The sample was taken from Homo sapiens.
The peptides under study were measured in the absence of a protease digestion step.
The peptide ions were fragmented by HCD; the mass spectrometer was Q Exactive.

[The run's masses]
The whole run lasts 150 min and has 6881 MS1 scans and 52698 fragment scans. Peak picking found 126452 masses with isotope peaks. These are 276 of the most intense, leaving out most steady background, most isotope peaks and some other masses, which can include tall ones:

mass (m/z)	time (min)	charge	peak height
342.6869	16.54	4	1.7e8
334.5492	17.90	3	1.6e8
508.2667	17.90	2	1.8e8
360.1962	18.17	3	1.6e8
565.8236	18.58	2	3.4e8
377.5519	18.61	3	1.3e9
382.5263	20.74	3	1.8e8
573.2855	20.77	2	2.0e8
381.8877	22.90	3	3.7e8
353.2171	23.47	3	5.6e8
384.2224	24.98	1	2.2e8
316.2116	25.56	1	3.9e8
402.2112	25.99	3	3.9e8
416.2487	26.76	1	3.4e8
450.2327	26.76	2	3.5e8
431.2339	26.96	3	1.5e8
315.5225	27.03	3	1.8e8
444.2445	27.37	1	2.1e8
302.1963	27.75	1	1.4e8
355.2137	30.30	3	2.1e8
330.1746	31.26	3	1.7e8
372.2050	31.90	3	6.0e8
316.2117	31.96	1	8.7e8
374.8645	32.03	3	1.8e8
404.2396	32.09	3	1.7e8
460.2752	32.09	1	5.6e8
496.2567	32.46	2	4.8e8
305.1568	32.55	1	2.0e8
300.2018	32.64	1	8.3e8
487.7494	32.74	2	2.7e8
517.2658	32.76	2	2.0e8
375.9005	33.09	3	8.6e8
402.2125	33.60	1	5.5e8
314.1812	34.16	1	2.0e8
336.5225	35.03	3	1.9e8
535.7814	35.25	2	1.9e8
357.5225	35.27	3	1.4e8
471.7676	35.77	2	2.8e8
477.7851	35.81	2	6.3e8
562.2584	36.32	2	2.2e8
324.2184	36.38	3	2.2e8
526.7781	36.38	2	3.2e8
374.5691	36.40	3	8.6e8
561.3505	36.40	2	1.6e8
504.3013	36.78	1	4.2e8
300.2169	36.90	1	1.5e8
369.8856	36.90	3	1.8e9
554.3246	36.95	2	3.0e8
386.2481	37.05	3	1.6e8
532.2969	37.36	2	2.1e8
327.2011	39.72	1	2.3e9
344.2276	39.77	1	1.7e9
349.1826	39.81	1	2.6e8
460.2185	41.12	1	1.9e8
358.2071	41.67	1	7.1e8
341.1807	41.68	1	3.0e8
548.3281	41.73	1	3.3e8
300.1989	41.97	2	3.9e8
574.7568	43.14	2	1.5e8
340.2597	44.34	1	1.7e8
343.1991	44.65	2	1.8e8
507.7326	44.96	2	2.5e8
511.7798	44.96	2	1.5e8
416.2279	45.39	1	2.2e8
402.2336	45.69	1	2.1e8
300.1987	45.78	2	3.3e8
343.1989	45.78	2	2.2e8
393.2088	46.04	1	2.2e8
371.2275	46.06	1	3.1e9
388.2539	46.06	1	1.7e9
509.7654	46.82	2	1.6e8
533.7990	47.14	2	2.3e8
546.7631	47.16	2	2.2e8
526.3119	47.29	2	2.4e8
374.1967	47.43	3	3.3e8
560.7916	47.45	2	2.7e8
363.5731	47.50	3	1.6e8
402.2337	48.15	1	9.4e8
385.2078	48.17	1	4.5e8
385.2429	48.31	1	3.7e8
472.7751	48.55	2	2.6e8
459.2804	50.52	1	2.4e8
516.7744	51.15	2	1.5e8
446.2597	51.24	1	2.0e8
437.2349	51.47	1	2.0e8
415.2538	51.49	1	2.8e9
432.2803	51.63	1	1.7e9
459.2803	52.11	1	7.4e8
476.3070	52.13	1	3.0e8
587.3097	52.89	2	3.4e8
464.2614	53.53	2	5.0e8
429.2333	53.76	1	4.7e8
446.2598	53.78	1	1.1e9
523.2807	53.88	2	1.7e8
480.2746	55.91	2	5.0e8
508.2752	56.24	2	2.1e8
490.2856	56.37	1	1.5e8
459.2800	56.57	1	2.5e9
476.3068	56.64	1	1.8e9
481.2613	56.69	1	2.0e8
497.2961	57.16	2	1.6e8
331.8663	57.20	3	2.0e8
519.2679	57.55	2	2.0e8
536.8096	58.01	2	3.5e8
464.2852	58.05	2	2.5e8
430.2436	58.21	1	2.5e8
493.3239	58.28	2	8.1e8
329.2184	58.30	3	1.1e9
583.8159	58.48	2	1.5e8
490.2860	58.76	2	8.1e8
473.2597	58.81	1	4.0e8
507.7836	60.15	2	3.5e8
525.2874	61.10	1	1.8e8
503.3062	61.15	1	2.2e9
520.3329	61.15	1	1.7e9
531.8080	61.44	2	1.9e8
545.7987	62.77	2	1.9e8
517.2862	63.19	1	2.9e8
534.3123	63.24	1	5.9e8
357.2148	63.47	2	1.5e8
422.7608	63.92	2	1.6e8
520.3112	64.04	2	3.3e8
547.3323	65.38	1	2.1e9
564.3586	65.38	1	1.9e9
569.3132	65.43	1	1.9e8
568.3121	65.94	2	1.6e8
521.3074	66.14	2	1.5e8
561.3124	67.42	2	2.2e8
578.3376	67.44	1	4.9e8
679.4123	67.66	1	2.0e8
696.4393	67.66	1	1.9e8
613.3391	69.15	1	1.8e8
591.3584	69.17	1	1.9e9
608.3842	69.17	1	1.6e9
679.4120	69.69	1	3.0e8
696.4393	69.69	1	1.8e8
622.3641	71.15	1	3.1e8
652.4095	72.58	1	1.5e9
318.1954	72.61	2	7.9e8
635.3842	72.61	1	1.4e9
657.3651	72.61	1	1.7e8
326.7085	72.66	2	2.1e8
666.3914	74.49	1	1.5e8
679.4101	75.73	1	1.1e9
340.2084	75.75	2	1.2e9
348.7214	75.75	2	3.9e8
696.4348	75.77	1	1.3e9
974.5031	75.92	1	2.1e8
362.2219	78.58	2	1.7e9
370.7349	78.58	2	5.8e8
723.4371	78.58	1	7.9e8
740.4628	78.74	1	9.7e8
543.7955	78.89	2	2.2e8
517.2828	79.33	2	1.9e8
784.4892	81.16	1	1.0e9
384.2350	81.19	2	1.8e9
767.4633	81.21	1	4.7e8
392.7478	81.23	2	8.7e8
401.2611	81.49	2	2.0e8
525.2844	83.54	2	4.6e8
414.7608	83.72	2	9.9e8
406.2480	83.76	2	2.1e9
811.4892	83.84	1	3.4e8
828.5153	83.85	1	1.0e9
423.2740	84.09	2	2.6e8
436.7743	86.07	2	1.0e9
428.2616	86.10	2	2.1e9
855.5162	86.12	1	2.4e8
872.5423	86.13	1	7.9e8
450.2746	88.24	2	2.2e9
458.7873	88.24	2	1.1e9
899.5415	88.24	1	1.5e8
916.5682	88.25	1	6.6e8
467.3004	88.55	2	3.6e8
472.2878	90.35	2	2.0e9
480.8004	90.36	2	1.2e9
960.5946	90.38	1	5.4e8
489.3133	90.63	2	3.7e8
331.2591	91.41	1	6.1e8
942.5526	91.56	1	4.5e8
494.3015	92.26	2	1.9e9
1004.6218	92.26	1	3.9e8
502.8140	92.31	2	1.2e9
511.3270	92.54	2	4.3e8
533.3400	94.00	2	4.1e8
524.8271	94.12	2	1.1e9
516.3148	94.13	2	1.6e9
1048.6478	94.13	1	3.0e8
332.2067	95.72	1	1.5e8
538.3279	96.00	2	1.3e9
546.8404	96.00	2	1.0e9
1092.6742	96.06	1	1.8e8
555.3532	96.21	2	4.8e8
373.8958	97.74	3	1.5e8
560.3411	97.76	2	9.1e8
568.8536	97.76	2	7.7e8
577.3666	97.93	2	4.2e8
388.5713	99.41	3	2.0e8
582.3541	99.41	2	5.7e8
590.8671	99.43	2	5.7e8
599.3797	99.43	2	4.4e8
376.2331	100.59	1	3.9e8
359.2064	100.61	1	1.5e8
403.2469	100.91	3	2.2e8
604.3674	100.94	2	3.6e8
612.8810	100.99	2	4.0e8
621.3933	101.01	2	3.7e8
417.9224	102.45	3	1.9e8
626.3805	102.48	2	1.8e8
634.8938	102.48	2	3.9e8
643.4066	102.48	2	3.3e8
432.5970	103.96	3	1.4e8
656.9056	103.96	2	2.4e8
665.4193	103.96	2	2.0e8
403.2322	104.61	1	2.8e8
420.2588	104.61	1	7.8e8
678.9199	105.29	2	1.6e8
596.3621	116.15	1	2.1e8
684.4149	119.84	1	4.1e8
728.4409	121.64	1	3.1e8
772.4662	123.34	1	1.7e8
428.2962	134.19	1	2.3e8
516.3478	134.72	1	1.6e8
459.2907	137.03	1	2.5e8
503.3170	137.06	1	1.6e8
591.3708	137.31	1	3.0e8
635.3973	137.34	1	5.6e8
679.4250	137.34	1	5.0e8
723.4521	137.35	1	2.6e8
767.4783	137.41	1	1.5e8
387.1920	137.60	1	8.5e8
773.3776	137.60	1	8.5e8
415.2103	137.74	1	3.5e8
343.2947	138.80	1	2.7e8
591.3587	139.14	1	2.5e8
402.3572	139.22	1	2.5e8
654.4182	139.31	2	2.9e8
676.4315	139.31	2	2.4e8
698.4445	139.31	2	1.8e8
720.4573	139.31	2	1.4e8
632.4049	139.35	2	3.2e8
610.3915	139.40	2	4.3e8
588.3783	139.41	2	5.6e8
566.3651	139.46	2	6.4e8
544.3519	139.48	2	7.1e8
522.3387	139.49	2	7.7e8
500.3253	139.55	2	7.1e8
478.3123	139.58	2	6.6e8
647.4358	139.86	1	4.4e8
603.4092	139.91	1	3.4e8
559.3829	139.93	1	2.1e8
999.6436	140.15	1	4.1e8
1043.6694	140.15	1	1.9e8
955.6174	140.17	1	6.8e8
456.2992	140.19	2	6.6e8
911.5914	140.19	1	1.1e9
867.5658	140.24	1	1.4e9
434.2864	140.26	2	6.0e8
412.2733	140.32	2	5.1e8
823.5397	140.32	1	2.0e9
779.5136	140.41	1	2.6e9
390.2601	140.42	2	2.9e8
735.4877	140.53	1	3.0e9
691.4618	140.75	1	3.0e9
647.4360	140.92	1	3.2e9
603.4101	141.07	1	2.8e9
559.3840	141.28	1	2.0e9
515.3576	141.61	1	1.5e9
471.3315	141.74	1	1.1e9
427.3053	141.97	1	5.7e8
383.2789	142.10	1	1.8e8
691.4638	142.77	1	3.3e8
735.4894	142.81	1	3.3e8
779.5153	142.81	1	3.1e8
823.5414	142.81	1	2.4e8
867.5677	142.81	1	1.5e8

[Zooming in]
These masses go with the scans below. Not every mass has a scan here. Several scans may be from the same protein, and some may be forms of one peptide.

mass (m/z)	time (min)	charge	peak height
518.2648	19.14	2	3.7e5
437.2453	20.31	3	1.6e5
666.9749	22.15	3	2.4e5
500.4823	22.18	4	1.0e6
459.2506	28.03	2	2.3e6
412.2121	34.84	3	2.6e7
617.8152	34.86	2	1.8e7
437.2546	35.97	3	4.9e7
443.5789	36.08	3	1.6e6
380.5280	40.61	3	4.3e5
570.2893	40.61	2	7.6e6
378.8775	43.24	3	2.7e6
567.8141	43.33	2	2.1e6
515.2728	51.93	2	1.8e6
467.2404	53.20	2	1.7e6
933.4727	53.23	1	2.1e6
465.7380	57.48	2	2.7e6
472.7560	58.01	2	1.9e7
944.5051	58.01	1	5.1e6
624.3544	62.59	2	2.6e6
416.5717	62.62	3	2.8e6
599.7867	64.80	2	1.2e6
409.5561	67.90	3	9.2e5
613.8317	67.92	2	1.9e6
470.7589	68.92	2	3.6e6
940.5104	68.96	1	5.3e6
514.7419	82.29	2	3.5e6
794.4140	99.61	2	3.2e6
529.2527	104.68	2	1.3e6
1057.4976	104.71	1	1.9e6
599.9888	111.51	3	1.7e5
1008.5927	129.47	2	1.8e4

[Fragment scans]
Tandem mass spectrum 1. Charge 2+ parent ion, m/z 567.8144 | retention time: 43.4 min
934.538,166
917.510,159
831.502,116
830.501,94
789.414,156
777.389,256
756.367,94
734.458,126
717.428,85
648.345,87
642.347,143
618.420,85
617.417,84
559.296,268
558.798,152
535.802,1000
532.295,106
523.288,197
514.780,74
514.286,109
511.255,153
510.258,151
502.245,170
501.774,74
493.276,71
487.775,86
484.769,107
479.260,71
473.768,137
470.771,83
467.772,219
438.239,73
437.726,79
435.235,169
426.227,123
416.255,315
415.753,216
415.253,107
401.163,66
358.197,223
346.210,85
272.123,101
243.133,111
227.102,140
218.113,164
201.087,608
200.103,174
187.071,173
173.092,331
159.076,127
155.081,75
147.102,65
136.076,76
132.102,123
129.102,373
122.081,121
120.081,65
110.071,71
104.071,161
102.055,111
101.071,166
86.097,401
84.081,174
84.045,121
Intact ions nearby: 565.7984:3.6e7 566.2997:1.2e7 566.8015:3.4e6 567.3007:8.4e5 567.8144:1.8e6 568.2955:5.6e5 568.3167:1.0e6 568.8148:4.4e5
Sequence: AEAEKLFKQA 0.99
From: Suppressor of tumorigenicity 7 protein (ST7, Q9NRC1)
Ions assigned: 84.045 = E-18 immonium, 84.081 = K-17 immonium, 86.097 = L/I immonium, 101.071 = Q immonium, 102.055 = E immonium, 120.081 = F immonium, 173.092 = a2, 200.103 = y2-18, 201.087 = b2, 218.113 = y2, 272.123 = b3, 346.210 = y3, 401.163 = b4, 467.772 = y8^2, 493.276 = y4, 511.255 = b5-18, 514.286 = b9-18^2, 514.780 = b9-17^2, 523.288 = b9^2, 532.295 = y9^2, 559.296 = parent-17^2, 642.347 = b6, 717.428 = y6-17, 734.458 = y6, 789.414 = b7, 917.510 = b8, 934.538 = y8

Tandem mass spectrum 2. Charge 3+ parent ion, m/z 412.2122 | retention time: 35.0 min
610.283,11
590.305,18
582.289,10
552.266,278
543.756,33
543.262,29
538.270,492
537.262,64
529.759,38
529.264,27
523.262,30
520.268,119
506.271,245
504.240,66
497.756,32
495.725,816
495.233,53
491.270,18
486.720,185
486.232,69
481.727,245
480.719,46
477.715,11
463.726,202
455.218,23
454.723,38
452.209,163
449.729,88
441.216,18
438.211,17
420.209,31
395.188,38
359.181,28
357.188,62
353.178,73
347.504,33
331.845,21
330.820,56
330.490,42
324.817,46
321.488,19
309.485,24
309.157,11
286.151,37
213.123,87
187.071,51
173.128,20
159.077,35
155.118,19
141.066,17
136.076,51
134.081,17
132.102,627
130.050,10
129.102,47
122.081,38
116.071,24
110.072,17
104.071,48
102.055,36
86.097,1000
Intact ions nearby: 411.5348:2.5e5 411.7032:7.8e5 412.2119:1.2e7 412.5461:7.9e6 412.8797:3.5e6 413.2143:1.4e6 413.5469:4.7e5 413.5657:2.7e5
Sequence: REAEM[Oxidation]RNSIL 0.99
From: Programmed cell death protein 5 (PDCD5, O14737)
Ions assigned: 86.097 = L/I immonium, 102.055 = E immonium, 132.102 = y1, 286.151 = b2, 357.188 = b3, 395.188 = b6^2, 452.209 = b7^2, 486.232 = b4, 486.720 = b8-18^2, 495.725 = b8^2, 543.262 = b9-18^2, 543.756 = b9-17^2, 552.266 = b9^2

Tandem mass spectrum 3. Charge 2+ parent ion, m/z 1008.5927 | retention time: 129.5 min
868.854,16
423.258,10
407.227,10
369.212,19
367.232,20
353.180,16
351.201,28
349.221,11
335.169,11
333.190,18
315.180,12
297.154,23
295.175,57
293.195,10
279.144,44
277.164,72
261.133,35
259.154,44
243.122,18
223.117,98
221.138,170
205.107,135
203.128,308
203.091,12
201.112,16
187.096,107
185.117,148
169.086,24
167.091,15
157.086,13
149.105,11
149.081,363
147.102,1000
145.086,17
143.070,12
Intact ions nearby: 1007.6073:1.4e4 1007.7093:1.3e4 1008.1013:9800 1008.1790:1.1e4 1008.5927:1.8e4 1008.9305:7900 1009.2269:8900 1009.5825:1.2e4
Sequence: no peptide assigned

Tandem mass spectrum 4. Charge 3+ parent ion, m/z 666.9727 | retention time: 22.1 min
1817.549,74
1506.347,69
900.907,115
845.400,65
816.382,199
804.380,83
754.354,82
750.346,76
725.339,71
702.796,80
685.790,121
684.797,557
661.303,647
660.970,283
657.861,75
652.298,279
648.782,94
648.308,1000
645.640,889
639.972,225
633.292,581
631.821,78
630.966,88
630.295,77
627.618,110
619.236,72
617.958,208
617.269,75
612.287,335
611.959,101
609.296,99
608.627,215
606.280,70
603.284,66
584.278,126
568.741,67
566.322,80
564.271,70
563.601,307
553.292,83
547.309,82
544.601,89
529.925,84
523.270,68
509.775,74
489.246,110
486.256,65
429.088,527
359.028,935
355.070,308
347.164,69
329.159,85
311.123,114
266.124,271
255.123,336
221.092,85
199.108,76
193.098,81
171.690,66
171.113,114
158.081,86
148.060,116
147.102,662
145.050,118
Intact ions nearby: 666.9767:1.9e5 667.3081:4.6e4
Sequence: TPEERHLNKM[Oxidation]QNHGYE 0.99
From: Amyloid beta precursor like protein 2 (APLP2, Q06481)
Ions assigned: 148.060 = y1, 171.113 = a2, 199.108 = b2, 311.123 = y2, 489.246 = b8^2, 553.292 = b9^2, 568.741 = y9^2, 619.236 = y5, 633.292 = y15^3, 645.640 = parent-64^3, 660.970 = parent-18^3, 661.303 = parent-17^3, 684.797 = y11-18^2, 750.346 = b6, 816.382 = b13^2, 900.907 = y14^2

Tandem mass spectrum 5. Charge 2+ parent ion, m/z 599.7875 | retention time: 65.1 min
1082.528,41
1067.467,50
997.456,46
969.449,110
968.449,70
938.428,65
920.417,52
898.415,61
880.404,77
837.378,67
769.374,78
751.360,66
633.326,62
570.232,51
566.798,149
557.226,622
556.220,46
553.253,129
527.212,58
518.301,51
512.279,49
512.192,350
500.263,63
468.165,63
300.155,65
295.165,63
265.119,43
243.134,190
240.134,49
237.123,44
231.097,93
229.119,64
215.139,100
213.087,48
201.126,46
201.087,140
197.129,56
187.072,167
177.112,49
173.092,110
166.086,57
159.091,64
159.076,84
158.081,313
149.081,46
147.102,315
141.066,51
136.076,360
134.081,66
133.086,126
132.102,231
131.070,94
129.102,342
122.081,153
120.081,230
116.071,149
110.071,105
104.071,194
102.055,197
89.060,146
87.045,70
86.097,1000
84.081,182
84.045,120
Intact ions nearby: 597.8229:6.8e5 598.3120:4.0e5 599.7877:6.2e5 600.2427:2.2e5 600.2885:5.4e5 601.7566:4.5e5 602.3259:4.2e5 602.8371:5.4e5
Sequence: KEFLDGM[Oxidation]TEL 0.99
From: DCN1-like protein 2 (DCUN1D2, Q6PH85)
Ions assigned: 84.045 = E-18 immonium, 84.081 = K-17 immonium, 86.097 = L/I immonium, 102.055 = E immonium, 120.081 = F immonium, 132.102 = y1, 240.134 = b2-18, 243.134 = y2-18, 518.301 = b4, 633.326 = b5, 837.378 = b7, 920.417 = b8-18, 938.428 = b8, 1067.467 = b9

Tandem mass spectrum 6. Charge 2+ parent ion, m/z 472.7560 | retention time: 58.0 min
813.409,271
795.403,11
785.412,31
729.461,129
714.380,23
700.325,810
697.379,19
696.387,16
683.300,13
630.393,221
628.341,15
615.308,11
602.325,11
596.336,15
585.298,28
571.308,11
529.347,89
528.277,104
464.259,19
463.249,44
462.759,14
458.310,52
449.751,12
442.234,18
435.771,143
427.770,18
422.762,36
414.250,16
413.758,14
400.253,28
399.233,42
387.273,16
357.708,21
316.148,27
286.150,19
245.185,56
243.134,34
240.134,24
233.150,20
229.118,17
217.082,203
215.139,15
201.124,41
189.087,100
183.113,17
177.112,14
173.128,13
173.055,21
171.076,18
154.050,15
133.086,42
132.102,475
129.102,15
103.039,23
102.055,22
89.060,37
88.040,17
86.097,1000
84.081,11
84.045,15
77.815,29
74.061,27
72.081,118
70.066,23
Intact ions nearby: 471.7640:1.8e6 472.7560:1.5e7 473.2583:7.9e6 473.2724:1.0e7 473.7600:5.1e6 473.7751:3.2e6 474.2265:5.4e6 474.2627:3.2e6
Sequence: REIEGDLL 0.99
From: 18S rRNA (guanine-N(7))-methyltransferase (BUD23, O43709)
Ions assigned: 84.045 = E-18 immonium, 86.097 = L/I immonium, 88.040 = D immonium, 102.055 = E immonium, 132.102 = y1, 173.055 = int GD, 201.124 = int DL-28, 215.139 = int EI-28, 229.118 = int DL, 243.134 = int EI, 245.185 = y2, 286.150 = b2, 399.233 = b3, 528.277 = b4, 585.298 = b5, 683.300 = b6-17, 700.325 = b6, 785.412 = a7, 795.403 = b7-18, 813.409 = b7
Further peaks fit a co-eluting peptide: SEVTAALRV [z=2] - 217.082 = b2, 316.148 = b3, 387.273 = y3, 458.310 = y4, 529.347 = y5, 630.393 = y6, 729.461 = y7

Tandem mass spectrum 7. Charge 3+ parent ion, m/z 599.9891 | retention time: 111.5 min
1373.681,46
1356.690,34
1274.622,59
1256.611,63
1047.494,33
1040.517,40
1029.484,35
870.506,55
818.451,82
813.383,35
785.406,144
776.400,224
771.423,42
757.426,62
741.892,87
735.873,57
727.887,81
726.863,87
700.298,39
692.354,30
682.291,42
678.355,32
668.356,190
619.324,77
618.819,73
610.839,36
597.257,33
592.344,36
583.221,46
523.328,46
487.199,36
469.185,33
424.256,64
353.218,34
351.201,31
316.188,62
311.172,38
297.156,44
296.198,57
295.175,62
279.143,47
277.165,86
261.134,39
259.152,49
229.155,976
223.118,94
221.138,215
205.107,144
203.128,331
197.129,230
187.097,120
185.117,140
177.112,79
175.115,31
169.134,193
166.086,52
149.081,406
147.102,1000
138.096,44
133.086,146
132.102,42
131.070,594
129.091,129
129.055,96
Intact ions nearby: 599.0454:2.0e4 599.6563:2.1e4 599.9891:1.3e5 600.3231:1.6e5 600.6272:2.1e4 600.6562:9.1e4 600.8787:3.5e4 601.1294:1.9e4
Sequence: VPVGGLSFLVNHDFSPL 0.99
From: ER lumen protein-retaining receptor 2 (KDELR2, P33947)
Ions assigned: 132.102 = y1, 169.134 = a2, 197.129 = b2, 229.155 = y2, 296.198 = b3, 311.172 = int PVGG, 316.188 = y3, 353.218 = b4, 424.256 = int PVGGL, 523.328 = b6, 592.344 = b7-18, 610.839 = b12^2, 668.356 = b13^2, 741.892 = b14^2, 757.426 = b8, 776.400 = b15-18^2, 785.406 = b15^2, 870.506 = b9

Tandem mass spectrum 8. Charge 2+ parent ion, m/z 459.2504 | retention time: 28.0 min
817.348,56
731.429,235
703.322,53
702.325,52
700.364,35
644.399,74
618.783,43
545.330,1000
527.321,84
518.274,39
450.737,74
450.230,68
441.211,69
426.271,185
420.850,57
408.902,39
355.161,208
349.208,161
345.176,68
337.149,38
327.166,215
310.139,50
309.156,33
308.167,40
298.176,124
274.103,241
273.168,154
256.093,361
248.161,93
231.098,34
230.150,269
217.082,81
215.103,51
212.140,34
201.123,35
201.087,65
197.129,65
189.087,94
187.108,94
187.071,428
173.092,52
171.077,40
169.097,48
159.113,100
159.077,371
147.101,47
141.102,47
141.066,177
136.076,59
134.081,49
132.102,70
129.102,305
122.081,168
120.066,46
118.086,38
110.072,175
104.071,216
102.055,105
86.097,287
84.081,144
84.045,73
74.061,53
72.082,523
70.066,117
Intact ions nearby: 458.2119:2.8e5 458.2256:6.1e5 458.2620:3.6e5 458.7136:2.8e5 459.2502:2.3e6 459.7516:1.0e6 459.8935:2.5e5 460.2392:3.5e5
Sequence: GESVPVTKT 0.99
From: Polyamine-transporting ATPase 13A3 (ATP13A3, Q9H7F0)
Ions assigned: 70.066 = P immonium, 72.082 = V immonium, 74.061 = T immonium, 84.045 = E-18 immonium, 84.081 = K-17 immonium, 102.055 = y1-18, 120.066 = y1, 159.077 = a2, 159.113 = int SV-28, 169.097 = int SV-18, 187.071 = b2, 187.108 = int SV, 189.087 = int ES-28, 197.129 = int VP, 201.123 = int VT, 217.082 = int ES, 230.150 = y2-18, 248.161 = y2, 256.093 = b3-18, 273.168 = y5^2, 274.103 = b3, 298.176 = int PVT, 349.208 = y3, 355.161 = b4-18, 426.271 = int PVTK, 450.737 = parent-17^2, 527.321 = y5-18, 545.330 = y5, 644.399 = y6, 731.429 = y7

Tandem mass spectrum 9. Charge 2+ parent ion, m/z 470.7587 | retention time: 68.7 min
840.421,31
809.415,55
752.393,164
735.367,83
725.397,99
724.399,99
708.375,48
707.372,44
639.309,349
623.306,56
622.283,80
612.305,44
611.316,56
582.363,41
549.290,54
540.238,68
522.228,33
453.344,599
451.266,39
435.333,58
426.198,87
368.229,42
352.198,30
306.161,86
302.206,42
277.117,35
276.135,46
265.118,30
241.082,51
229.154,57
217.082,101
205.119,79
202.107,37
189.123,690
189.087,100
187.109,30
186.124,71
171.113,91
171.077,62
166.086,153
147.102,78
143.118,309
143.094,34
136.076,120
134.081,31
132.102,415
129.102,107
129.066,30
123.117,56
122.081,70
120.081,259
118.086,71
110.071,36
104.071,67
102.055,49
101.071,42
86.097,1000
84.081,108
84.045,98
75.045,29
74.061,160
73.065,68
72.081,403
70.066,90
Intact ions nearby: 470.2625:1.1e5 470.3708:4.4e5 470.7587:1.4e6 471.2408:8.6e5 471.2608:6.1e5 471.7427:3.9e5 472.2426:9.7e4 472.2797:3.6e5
Sequence: [Gln->pyro-Glu]-QEGKNVIGL 0.99
From: Transgelin-2 (TAGLN2, P37802)
Ions assigned: 72.081 = V immonium, 84.045 = a1, 84.081 = K-17 immonium, 86.097 = L/I immonium, 101.071 = Q immonium, 102.055 = E immonium, 132.102 = y1, 171.113 = y2-18, 186.124 = int GK, 189.123 = y2, 241.082 = b2, 302.206 = y3, 426.198 = b4, 522.228 = b5-18, 540.238 = b5, 611.316 = a6, 622.283 = b6-17, 639.309 = b6, 724.399 = a7, 735.367 = b7-17, 752.393 = b7, 809.415 = b8

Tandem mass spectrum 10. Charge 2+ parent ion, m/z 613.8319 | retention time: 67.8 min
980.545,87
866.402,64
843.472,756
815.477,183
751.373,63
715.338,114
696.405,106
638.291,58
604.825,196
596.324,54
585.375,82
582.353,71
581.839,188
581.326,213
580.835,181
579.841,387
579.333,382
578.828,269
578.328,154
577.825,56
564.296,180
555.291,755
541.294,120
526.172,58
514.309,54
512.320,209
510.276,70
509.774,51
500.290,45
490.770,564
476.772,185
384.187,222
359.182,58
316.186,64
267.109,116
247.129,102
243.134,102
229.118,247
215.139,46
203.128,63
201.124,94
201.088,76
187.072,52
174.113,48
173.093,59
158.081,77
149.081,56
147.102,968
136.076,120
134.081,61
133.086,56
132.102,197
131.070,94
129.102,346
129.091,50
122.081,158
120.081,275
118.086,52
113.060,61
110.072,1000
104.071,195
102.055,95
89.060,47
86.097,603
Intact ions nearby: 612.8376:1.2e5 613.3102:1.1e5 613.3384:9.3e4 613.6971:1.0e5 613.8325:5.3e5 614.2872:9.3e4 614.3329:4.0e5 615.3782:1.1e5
Sequence: RELLPSFHEV 0.99
From: Suppressor of tumorigenicity 7 protein (ST7, Q9NRC1)
Ions assigned: 86.097 = L/I immonium, 102.055 = E immonium, 110.072 = H immonium, 118.086 = y1, 120.081 = F immonium, 215.139 = int EL-28, 229.118 = y2-18, 243.134 = int EL, 247.129 = y2, 267.109 = int HE, 384.187 = y3, 490.770 = b8^2, 512.320 = b4, 555.291 = b9^2, 604.825 = parent-18^2, 696.405 = b6, 715.338 = y6, 815.477 = a7, 843.472 = b7

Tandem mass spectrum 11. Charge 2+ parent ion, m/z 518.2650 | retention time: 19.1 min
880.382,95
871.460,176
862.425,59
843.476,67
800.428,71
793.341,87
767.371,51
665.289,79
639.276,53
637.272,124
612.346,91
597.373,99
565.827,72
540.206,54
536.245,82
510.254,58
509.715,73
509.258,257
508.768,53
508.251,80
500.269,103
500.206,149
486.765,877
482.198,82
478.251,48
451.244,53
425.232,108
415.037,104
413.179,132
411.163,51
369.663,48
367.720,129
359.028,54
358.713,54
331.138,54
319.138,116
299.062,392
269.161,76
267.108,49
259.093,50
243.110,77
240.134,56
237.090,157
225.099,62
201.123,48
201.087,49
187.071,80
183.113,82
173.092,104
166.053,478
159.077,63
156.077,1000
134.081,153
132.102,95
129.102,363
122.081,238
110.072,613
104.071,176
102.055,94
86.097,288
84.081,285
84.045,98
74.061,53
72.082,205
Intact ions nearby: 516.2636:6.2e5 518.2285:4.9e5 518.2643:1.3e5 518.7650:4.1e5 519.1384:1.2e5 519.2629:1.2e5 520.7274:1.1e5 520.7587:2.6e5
Sequence: GEDHTVKIH 0.99
From: Elongator complex protein 2 (ELP2, Q6IA86)
Ions assigned: 72.082 = V immonium, 74.061 = T immonium, 84.045 = E-18 immonium, 84.081 = K-17 immonium, 86.097 = L/I immonium, 102.055 = E immonium, 110.072 = H immonium, 156.077 = y1, 159.077 = a2, 187.071 = b2, 269.161 = y2, 358.713 = y6-18^2, 367.720 = y6^2, 425.232 = y7^2, 509.258 = parent-18^2, 540.206 = b5, 597.373 = y5, 639.276 = b6, 767.371 = b7

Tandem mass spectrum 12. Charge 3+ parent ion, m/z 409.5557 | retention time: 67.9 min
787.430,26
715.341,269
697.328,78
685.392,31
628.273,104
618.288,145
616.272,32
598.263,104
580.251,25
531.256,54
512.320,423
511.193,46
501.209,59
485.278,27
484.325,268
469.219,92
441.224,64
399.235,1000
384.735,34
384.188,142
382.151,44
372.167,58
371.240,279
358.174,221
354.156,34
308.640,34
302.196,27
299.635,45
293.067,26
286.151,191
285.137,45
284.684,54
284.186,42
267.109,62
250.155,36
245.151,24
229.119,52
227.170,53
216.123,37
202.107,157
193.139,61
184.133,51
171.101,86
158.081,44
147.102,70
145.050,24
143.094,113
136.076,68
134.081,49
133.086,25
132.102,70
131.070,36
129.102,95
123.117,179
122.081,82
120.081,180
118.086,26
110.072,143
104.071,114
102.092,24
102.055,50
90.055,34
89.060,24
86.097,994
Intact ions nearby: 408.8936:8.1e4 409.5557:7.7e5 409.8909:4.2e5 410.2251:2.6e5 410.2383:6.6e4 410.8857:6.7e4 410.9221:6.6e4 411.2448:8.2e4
Same neutral mass as scan 10, in a different charge state and at about the same time. The peaks in common include that scan's b4, y1, y3 and y6.
Sequence: RELLPSFHEV 0.99
From: Suppressor of tumorigenicity 7 protein (ST7, Q9NRC1)
Ions assigned: 86.097 = L/I immonium, 102.055 = E immonium, 110.072 = H immonium, 118.086 = y1, 120.081 = F immonium, 229.119 = y2-18, 267.109 = int HE, 285.137 = int FH, 286.151 = b2, 354.156 = int SFH-18, 358.174 = y6^2, 371.240 = a3, 372.167 = int SFH, 384.188 = y3, 399.235 = b3, 469.219 = int PSFH, 484.325 = a4, 501.209 = int SFHE, 512.320 = b4, 531.256 = y4, 598.263 = int PSFHE, 618.288 = y5, 697.328 = y6-18, 715.341 = y6

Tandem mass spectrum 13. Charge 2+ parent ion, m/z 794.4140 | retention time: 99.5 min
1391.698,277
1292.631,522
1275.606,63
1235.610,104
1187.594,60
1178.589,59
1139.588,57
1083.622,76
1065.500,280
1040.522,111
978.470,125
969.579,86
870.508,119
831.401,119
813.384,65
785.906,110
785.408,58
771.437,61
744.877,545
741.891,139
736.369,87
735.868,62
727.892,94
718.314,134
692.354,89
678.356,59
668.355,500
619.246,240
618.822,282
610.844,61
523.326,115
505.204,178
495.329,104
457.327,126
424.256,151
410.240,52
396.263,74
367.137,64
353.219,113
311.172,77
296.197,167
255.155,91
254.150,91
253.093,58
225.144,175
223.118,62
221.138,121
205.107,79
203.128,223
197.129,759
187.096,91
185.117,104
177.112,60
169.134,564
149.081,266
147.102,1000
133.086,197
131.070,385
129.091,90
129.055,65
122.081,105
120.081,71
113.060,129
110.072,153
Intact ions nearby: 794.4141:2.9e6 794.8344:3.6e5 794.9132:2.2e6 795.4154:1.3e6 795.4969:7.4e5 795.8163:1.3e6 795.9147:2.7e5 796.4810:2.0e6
Compared with scan 7, the neutral mass is about 210.13 Da lighter. The peaks in common include that scan's b2, b3, b4, b6, b9, b12^2, b13^2 and b14^2.
Sequence: VPVGGLSFLVNHDFS 0.99
From: ER lumen protein-retaining receptor 2 (KDELR2, P33947)
Ions assigned: 110.072 = H immonium, 120.081 = F immonium, 169.134 = a2, 197.129 = b2, 253.093 = int HD, 254.150 = int PVG, 296.197 = b3, 311.172 = int PVGG, 353.219 = b4, 367.137 = int NHD, 410.240 = b5, 424.256 = int PVGGL, 495.329 = a6, 505.204 = y4, 523.326 = b6, 610.844 = b12^2, 619.246 = y5, 668.355 = b13^2, 718.314 = y6, 735.868 = y14-18^2, 736.369 = y14-17^2, 741.891 = b14^2, 744.877 = y14^2, 785.408 = parent-18^2, 785.906 = parent-17^2, 813.384 = y7-18, 831.401 = y7, 870.508 = b9, 969.579 = b10, 978.470 = y8, 1065.500 = y9, 1083.622 = b11, 1178.589 = y10, 1235.610 = y11, 1275.606 = y12-17, 1292.631 = y12, 1391.698 = y13

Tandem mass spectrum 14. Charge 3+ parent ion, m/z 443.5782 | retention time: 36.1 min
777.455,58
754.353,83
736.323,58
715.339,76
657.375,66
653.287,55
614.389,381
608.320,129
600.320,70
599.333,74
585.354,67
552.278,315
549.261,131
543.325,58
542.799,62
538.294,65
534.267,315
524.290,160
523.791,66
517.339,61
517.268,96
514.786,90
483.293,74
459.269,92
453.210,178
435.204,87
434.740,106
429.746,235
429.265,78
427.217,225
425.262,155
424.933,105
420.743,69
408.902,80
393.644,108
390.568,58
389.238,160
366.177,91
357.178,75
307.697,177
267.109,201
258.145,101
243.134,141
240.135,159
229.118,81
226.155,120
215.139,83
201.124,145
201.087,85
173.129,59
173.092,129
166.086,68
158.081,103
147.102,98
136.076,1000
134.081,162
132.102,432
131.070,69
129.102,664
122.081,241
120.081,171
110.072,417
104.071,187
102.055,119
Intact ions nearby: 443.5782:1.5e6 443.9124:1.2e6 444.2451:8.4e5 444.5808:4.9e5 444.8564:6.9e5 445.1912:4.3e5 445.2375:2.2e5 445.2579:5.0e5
Sequence: HEVSVYPKKEL 0.99
From: Suppressor of tumorigenicity 7 protein (ST7, Q9NRC1)
Ions assigned: 102.055 = E immonium, 110.072 = H immonium, 132.102 = y1, 136.076 = Y immonium, 201.124 = int EV-28, 226.155 = int PK, 229.118 = int EV, 240.135 = int KE-18, 243.134 = y2-18, 258.145 = int KE, 267.109 = b2, 307.697 = y5^2, 366.177 = b3, 389.238 = y3, 435.204 = b4-18, 453.210 = b4, 483.293 = int PKKE, 517.339 = y4, 534.267 = b5-18, 552.278 = b5, 614.389 = y5, 715.339 = b6, 777.455 = y6

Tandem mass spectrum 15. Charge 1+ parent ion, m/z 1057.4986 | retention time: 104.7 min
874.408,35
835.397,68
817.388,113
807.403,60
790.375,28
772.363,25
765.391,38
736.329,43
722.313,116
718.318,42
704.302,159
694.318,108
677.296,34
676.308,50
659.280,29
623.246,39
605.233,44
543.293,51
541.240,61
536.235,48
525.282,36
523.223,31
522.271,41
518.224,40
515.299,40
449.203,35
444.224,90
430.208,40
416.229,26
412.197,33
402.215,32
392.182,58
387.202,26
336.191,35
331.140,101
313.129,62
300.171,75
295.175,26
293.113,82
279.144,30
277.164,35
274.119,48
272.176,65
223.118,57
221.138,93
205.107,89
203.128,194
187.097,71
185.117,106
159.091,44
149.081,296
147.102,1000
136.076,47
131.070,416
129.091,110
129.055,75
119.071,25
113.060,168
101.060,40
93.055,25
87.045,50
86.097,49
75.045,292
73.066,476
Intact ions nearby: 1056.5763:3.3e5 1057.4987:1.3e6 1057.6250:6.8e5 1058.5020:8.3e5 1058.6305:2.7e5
Sequence: YEVGSWIGF 0.99
From: Very-long-chain enoyl-CoA reductase (TECR, Q9NZ01)
Ions assigned: 86.097 = L/I immonium, 136.076 = Y immonium, 159.091 = W immonium, 293.113 = b2, 336.191 = y3, 392.182 = b3, 449.203 = b4, 518.224 = b5-18, 522.271 = y4, 536.235 = b5, 694.318 = a6, 704.302 = b6-18, 722.313 = b6, 765.391 = y7, 807.403 = a7, 817.388 = b7-18, 835.397 = b7, 874.408 = b8-18

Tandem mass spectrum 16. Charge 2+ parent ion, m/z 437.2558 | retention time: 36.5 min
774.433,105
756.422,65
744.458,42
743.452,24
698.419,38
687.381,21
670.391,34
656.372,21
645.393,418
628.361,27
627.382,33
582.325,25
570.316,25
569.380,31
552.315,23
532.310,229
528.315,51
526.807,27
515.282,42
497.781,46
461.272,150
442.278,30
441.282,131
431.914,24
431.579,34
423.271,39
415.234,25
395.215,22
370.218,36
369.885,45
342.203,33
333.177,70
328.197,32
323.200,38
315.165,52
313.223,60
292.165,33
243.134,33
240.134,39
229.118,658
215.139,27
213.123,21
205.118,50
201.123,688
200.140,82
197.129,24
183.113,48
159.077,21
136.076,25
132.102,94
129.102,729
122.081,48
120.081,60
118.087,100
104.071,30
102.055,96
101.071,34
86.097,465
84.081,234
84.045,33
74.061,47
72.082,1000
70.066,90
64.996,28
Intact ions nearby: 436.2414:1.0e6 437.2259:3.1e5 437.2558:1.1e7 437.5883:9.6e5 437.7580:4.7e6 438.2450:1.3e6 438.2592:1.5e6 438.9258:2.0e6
Sequence: VEIAKQSV 0.98
From: S-phase kinase-associated protein 1 (SKP1, P63208)
Ions assigned: 72.082 = V immonium, 84.045 = E-18 immonium, 84.081 = K-17 immonium, 86.097 = L/I immonium, 101.071 = Q immonium, 102.055 = E immonium, 118.087 = y1, 200.140 = int AK, 201.123 = a2, 205.118 = y2, 215.139 = int EI-28, 229.118 = b2, 243.134 = int EI, 313.223 = int IAK, 315.165 = y3-18, 323.200 = y6^2, 328.197 = int AKQ, 333.177 = y3, 342.203 = b3, 441.282 = int IAKQ, 461.272 = y4, 515.282 = y5-17, 532.310 = y5, 627.382 = y6-18, 628.361 = y6-17, 645.393 = y6, 756.422 = b7, 774.433 = y7

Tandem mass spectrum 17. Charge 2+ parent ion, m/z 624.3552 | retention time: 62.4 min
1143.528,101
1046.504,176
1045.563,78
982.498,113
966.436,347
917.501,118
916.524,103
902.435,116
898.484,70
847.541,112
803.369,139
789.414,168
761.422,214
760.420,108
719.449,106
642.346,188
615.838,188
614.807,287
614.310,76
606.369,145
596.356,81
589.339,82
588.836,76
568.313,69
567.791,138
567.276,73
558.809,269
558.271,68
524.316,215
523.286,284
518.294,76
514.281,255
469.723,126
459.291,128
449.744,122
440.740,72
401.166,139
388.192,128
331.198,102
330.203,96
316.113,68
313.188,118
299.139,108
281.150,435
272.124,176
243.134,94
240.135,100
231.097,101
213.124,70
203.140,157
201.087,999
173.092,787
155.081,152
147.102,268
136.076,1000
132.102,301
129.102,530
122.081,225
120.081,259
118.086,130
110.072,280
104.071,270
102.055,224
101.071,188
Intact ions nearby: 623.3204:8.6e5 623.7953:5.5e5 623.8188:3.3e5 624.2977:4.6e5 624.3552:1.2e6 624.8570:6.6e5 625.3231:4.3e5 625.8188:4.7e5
Compared with scan 1, the neutral mass is about 113.08 Da heavier. Shared peaks include scan 1's b2, b3, b4, b6, b7, b8 and b9^2. Shifted by that mass, divided by the ion's charge: scan 1's y2 to 331.198 (y3 here), y3 to 459.291 (y4 here), y4 to 606.369 (y5 here), y6 to 847.541 (y7 here), y8^2 to 524.316 (y9^2 here).
Sequence: AEAEKLFKQAL 0.99
From: Suppressor of tumorigenicity 7 protein (ST7, Q9NRC1)
Ions assigned: 101.071 = Q immonium, 102.055 = E immonium, 120.081 = F immonium, 132.102 = y1, 173.092 = a2, 201.087 = b2, 203.140 = y2, 272.124 = b3, 313.188 = y3-18, 331.198 = y3, 401.166 = b4, 459.291 = y4, 514.281 = b9-18^2, 518.294 = int EKLF, 523.286 = b9^2, 524.316 = y9^2, 558.809 = b10^2, 588.836 = y10^2, 589.339 = y5-17, 606.369 = y5, 615.838 = parent-17^2, 642.346 = b6, 719.449 = y6, 761.422 = a7, 789.414 = b7, 847.541 = y7, 917.501 = b8, 1045.563 = b9
Further peaks fit a co-eluting peptide: AEDAM[Oxidation]RLYYV [z=2] - 118.086 = y1, 281.150 = y2, 316.113 = b3, 803.369 = b7, 966.436 = b8, 1046.504 = y8

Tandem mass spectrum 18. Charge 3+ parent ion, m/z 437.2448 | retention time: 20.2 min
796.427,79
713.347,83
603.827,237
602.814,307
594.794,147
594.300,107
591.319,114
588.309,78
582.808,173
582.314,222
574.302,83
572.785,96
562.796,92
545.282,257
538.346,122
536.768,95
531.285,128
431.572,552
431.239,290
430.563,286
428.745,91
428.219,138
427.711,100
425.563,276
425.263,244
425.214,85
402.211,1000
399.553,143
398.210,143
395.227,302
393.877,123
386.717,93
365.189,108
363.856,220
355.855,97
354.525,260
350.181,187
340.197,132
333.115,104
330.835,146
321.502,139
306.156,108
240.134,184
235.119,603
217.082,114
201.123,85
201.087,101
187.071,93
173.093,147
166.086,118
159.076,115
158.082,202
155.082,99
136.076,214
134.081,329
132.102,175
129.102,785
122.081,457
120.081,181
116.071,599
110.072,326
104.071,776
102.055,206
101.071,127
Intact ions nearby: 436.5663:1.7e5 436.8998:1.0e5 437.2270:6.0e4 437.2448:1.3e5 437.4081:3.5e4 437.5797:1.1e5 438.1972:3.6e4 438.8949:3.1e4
Sequence: KEKQEEIHRI 0.95
From: Centrosomal protein of 152 kDa (CEP152, O94986)
Ions assigned: 101.071 = Q immonium, 102.055 = E immonium, 110.072 = H immonium, 132.102 = y1, 240.134 = b2-18, 425.263 = y3, 431.239 = parent-18^3, 431.572 = parent-17^3, 538.346 = y4, 582.314 = y9-18^2, 582.808 = y9-17^2, 591.319 = y9^2, 796.427 = y6

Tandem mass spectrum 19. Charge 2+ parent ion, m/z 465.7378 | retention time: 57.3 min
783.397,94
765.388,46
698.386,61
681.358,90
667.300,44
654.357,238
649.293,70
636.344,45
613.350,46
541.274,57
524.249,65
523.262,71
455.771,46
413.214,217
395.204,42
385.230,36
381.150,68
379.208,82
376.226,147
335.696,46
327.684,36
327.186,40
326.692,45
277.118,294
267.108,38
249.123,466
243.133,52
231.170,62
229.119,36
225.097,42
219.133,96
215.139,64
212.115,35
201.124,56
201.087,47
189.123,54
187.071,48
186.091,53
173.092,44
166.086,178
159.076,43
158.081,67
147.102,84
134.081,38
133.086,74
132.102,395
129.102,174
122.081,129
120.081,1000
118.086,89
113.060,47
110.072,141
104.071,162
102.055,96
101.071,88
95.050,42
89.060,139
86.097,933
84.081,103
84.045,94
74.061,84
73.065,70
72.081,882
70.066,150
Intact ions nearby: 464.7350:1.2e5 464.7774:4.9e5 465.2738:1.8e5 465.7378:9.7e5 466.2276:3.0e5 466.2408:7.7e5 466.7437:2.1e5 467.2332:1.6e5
Sequence: FEIQHSGL 0.99
From: Mucosa-associated lymphoid tissue lymphoma translocation protein 1 (MALT1, Q9UDY8)
Ions assigned: 84.045 = E-18 immonium, 86.097 = L/I immonium, 101.071 = Q immonium, 102.055 = E immonium, 110.072 = H immonium, 120.081 = F immonium, 132.102 = y1, 189.123 = y2, 215.139 = int EI-28, 225.097 = int HS, 243.133 = int EI, 249.123 = a2, 277.118 = b2, 327.684 = y6^2, 379.208 = int IQH, 395.204 = y4-18, 413.214 = y4, 523.262 = y5-18, 524.249 = y5-17, 541.274 = y5, 636.344 = y6-18, 654.357 = y6, 765.388 = y7-18, 783.397 = y7

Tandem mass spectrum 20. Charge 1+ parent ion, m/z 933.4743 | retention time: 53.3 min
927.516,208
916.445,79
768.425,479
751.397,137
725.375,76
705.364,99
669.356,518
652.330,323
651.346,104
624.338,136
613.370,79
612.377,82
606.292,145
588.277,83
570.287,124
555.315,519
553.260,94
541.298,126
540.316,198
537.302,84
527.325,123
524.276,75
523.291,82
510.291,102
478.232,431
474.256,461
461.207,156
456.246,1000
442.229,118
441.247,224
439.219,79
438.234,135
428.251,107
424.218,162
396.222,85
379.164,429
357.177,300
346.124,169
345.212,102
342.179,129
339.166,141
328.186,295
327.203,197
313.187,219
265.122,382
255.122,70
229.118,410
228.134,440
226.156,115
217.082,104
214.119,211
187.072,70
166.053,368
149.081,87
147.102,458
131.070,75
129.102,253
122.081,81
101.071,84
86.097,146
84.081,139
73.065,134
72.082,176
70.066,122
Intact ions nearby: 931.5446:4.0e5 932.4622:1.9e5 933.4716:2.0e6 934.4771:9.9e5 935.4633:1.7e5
Sequence: VEVQVNVM[Oxidation] 0.99
From: Cytosolic acyl coenzyme A thioester hydrolase (ACOT7, O00154)
Ions assigned: 72.082 = V immonium, 101.071 = Q immonium, 166.053 = y1, 214.119 = int VN, 228.134 = int VQ, 229.118 = b2, 265.122 = y2, 313.187 = int VNV, 327.203 = int VQV, 328.186 = b3, 339.166 = int EVQ-18, 342.179 = int QVN, 357.177 = int EVQ, 379.164 = y3, 428.251 = a4, 438.234 = b4-18, 439.219 = b4-17, 441.247 = int VQVN, 456.246 = b4, 461.207 = y4-17, 478.232 = y4, 537.302 = b5-18, 555.315 = b5, 606.292 = y5, 651.346 = b6-18, 652.330 = b6-17, 669.356 = b6, 705.364 = y6, 751.397 = b7-17, 768.425 = b7, 916.445 = parent-17

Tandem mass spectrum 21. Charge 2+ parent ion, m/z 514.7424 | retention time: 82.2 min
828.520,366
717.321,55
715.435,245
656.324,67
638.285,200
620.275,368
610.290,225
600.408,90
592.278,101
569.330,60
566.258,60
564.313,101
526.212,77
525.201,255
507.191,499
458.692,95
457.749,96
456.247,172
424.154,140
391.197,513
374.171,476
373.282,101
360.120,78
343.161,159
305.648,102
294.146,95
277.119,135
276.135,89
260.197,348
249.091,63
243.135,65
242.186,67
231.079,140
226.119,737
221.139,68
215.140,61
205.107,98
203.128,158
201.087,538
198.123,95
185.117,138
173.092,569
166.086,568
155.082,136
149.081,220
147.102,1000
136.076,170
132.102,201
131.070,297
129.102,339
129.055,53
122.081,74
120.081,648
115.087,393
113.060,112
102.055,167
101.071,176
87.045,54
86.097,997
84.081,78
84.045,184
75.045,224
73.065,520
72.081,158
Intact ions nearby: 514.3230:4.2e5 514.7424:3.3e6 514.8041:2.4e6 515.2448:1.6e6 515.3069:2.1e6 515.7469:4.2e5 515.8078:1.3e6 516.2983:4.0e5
Sequence: FEM[Oxidation]TIPQF 0.99
From: COMM domain-containing protein 6 (COMMD6, Q7Z4G1)
Ions assigned: 84.045 = E-18 immonium, 86.097 = L/I immonium, 101.071 = Q immonium, 102.055 = E immonium, 120.081 = F immonium, 166.086 = y1, 276.135 = y2-18, 277.119 = b2, 294.146 = y2, 374.171 = y3-17, 391.197 = y3, 424.154 = b3, 507.191 = b4-18, 525.201 = b4, 610.290 = a5, 620.275 = b5-18, 638.285 = b5, 717.321 = b6-18

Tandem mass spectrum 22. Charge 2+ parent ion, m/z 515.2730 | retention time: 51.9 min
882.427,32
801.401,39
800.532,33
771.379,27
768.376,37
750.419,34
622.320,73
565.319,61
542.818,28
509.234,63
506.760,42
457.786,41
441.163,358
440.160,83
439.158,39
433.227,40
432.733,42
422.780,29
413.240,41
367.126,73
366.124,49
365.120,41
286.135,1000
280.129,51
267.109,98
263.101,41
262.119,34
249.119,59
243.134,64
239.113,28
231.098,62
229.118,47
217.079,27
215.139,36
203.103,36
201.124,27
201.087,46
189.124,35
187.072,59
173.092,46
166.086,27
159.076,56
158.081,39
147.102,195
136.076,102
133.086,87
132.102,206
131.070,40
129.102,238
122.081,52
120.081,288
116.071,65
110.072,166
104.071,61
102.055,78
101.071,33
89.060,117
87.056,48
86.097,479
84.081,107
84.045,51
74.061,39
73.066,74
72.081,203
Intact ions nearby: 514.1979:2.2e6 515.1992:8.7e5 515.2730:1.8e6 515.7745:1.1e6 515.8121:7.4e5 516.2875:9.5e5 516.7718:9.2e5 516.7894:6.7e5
Sequence: HEIEIKNF 0.99
From: Fanconi anemia group J protein (BRIP1, Q9BX63)
Ions assigned: 84.045 = E-18 immonium, 84.081 = K-17 immonium, 86.097 = L/I immonium, 87.056 = N immonium, 102.055 = E immonium, 110.072 = H immonium, 120.081 = F immonium, 166.086 = y1, 239.113 = a2, 262.119 = y2-18, 263.101 = y2-17, 267.109 = b2, 280.129 = y2, 432.733 = b7^2, 506.760 = parent-17^2, 509.234 = b4, 622.320 = b5, 750.419 = b6

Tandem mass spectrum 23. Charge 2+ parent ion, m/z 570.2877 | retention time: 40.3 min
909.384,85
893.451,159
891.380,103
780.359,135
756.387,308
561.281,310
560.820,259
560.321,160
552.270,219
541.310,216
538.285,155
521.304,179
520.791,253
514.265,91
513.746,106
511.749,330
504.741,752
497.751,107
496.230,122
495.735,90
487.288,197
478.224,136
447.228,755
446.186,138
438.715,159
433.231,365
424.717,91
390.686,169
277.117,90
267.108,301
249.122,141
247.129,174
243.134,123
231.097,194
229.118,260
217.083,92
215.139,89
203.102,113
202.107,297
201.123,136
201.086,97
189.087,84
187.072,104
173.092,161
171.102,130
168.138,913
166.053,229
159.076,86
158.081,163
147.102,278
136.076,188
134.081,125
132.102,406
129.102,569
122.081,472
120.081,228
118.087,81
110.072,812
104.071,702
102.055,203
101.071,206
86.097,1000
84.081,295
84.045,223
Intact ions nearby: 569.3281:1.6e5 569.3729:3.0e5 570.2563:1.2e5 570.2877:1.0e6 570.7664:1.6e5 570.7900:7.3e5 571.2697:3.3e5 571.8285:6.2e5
Sequence: HEKQQELDL 0.98
From: Triple functional domain protein (TRIO, O75962)
Ions assigned: 84.045 = E-18 immonium, 84.081 = K-17 immonium, 86.097 = L/I immonium, 101.071 = Q immonium, 102.055 = E immonium, 110.072 = H immonium, 132.102 = y1, 229.118 = y2-18, 247.129 = y2, 267.108 = b2, 390.686 = b6^2, 438.715 = b7-17^2, 447.228 = b7^2, 495.735 = b8-18^2, 496.230 = b8-17^2, 504.741 = b8^2, 514.265 = int EKQQ, 561.281 = parent-18^2, 780.359 = b6, 893.451 = b7

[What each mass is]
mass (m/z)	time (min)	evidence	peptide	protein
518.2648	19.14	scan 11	GEDHTVKIH	ELP2
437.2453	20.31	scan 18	KEKQEEIHRI	CEP152
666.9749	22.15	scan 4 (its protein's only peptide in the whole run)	TPEERHLNKM[Oxidation]QNHGYE	APLP2 (rests on one peptide)
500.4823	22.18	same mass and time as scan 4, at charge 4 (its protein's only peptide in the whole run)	TPEERHLNKM[Oxidation]QNHGYE	APLP2 (rests on one peptide)
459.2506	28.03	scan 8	GESVPVTKT	ATP13A3
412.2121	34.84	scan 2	REAEM[Oxidation]RNSIL	PDCD5
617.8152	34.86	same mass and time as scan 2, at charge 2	REAEM[Oxidation]RNSIL	PDCD5
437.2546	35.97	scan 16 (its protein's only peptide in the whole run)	VEIAKQSV	SKP1 (rests on one peptide)
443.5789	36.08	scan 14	HEVSVYPKKEL	ST7
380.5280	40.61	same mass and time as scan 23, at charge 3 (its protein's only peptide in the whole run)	HEKQQELDL	TRIO (rests on one peptide)
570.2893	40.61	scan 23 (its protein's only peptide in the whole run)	HEKQQELDL	TRIO (rests on one peptide)
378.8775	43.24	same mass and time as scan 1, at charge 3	AEAEKLFKQA	ST7
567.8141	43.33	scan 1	AEAEKLFKQA	ST7
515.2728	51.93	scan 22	HEIEIKNF	BRIP1
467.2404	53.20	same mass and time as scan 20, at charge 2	VEVQVNVM[Oxidation]	ACOT7
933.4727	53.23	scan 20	VEVQVNVM[Oxidation]	ACOT7
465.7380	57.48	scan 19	FEIQHSGL	MALT1
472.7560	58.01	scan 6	REIEGDLL	BUD23
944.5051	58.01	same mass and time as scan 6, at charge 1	REIEGDLL	BUD23
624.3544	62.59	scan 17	AEAEKLFKQAL	ST7
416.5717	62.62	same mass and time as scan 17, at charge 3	AEAEKLFKQAL	ST7
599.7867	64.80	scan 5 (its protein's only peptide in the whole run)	KEFLDGM[Oxidation]TEL	DCUN1D2 (rests on one peptide)
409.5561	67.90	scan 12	RELLPSFHEV	ST7
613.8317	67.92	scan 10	RELLPSFHEV	ST7
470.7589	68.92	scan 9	[Gln->pyro-Glu]-QEGKNVIGL	TAGLN2
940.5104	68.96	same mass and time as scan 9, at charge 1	[Gln->pyro-Glu]-QEGKNVIGL	TAGLN2
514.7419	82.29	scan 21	FEM[Oxidation]TIPQF	COMMD6
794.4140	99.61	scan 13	VPVGGLSFLVNHDFS	KDELR2
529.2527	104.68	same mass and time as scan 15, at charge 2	YEVGSWIGF	TECR
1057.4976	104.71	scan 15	YEVGSWIGF	TECR
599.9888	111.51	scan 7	VPVGGLSFLVNHDFSPL	KDELR2
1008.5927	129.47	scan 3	not assigned	-

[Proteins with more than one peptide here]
- Scans 1, 10, 12, 14 and 17: 4 peptides of Suppressor of tumorigenicity 7 protein (ST7, Q9NRC1). These scans cover residues 254-264 and 495-512 of its 585 residues.
- Scans 7 and 13: 2 peptides of ER lumen protein-retaining receptor 2 (KDELR2, P33947). These scans cover residues 100-116 of its 212 residues.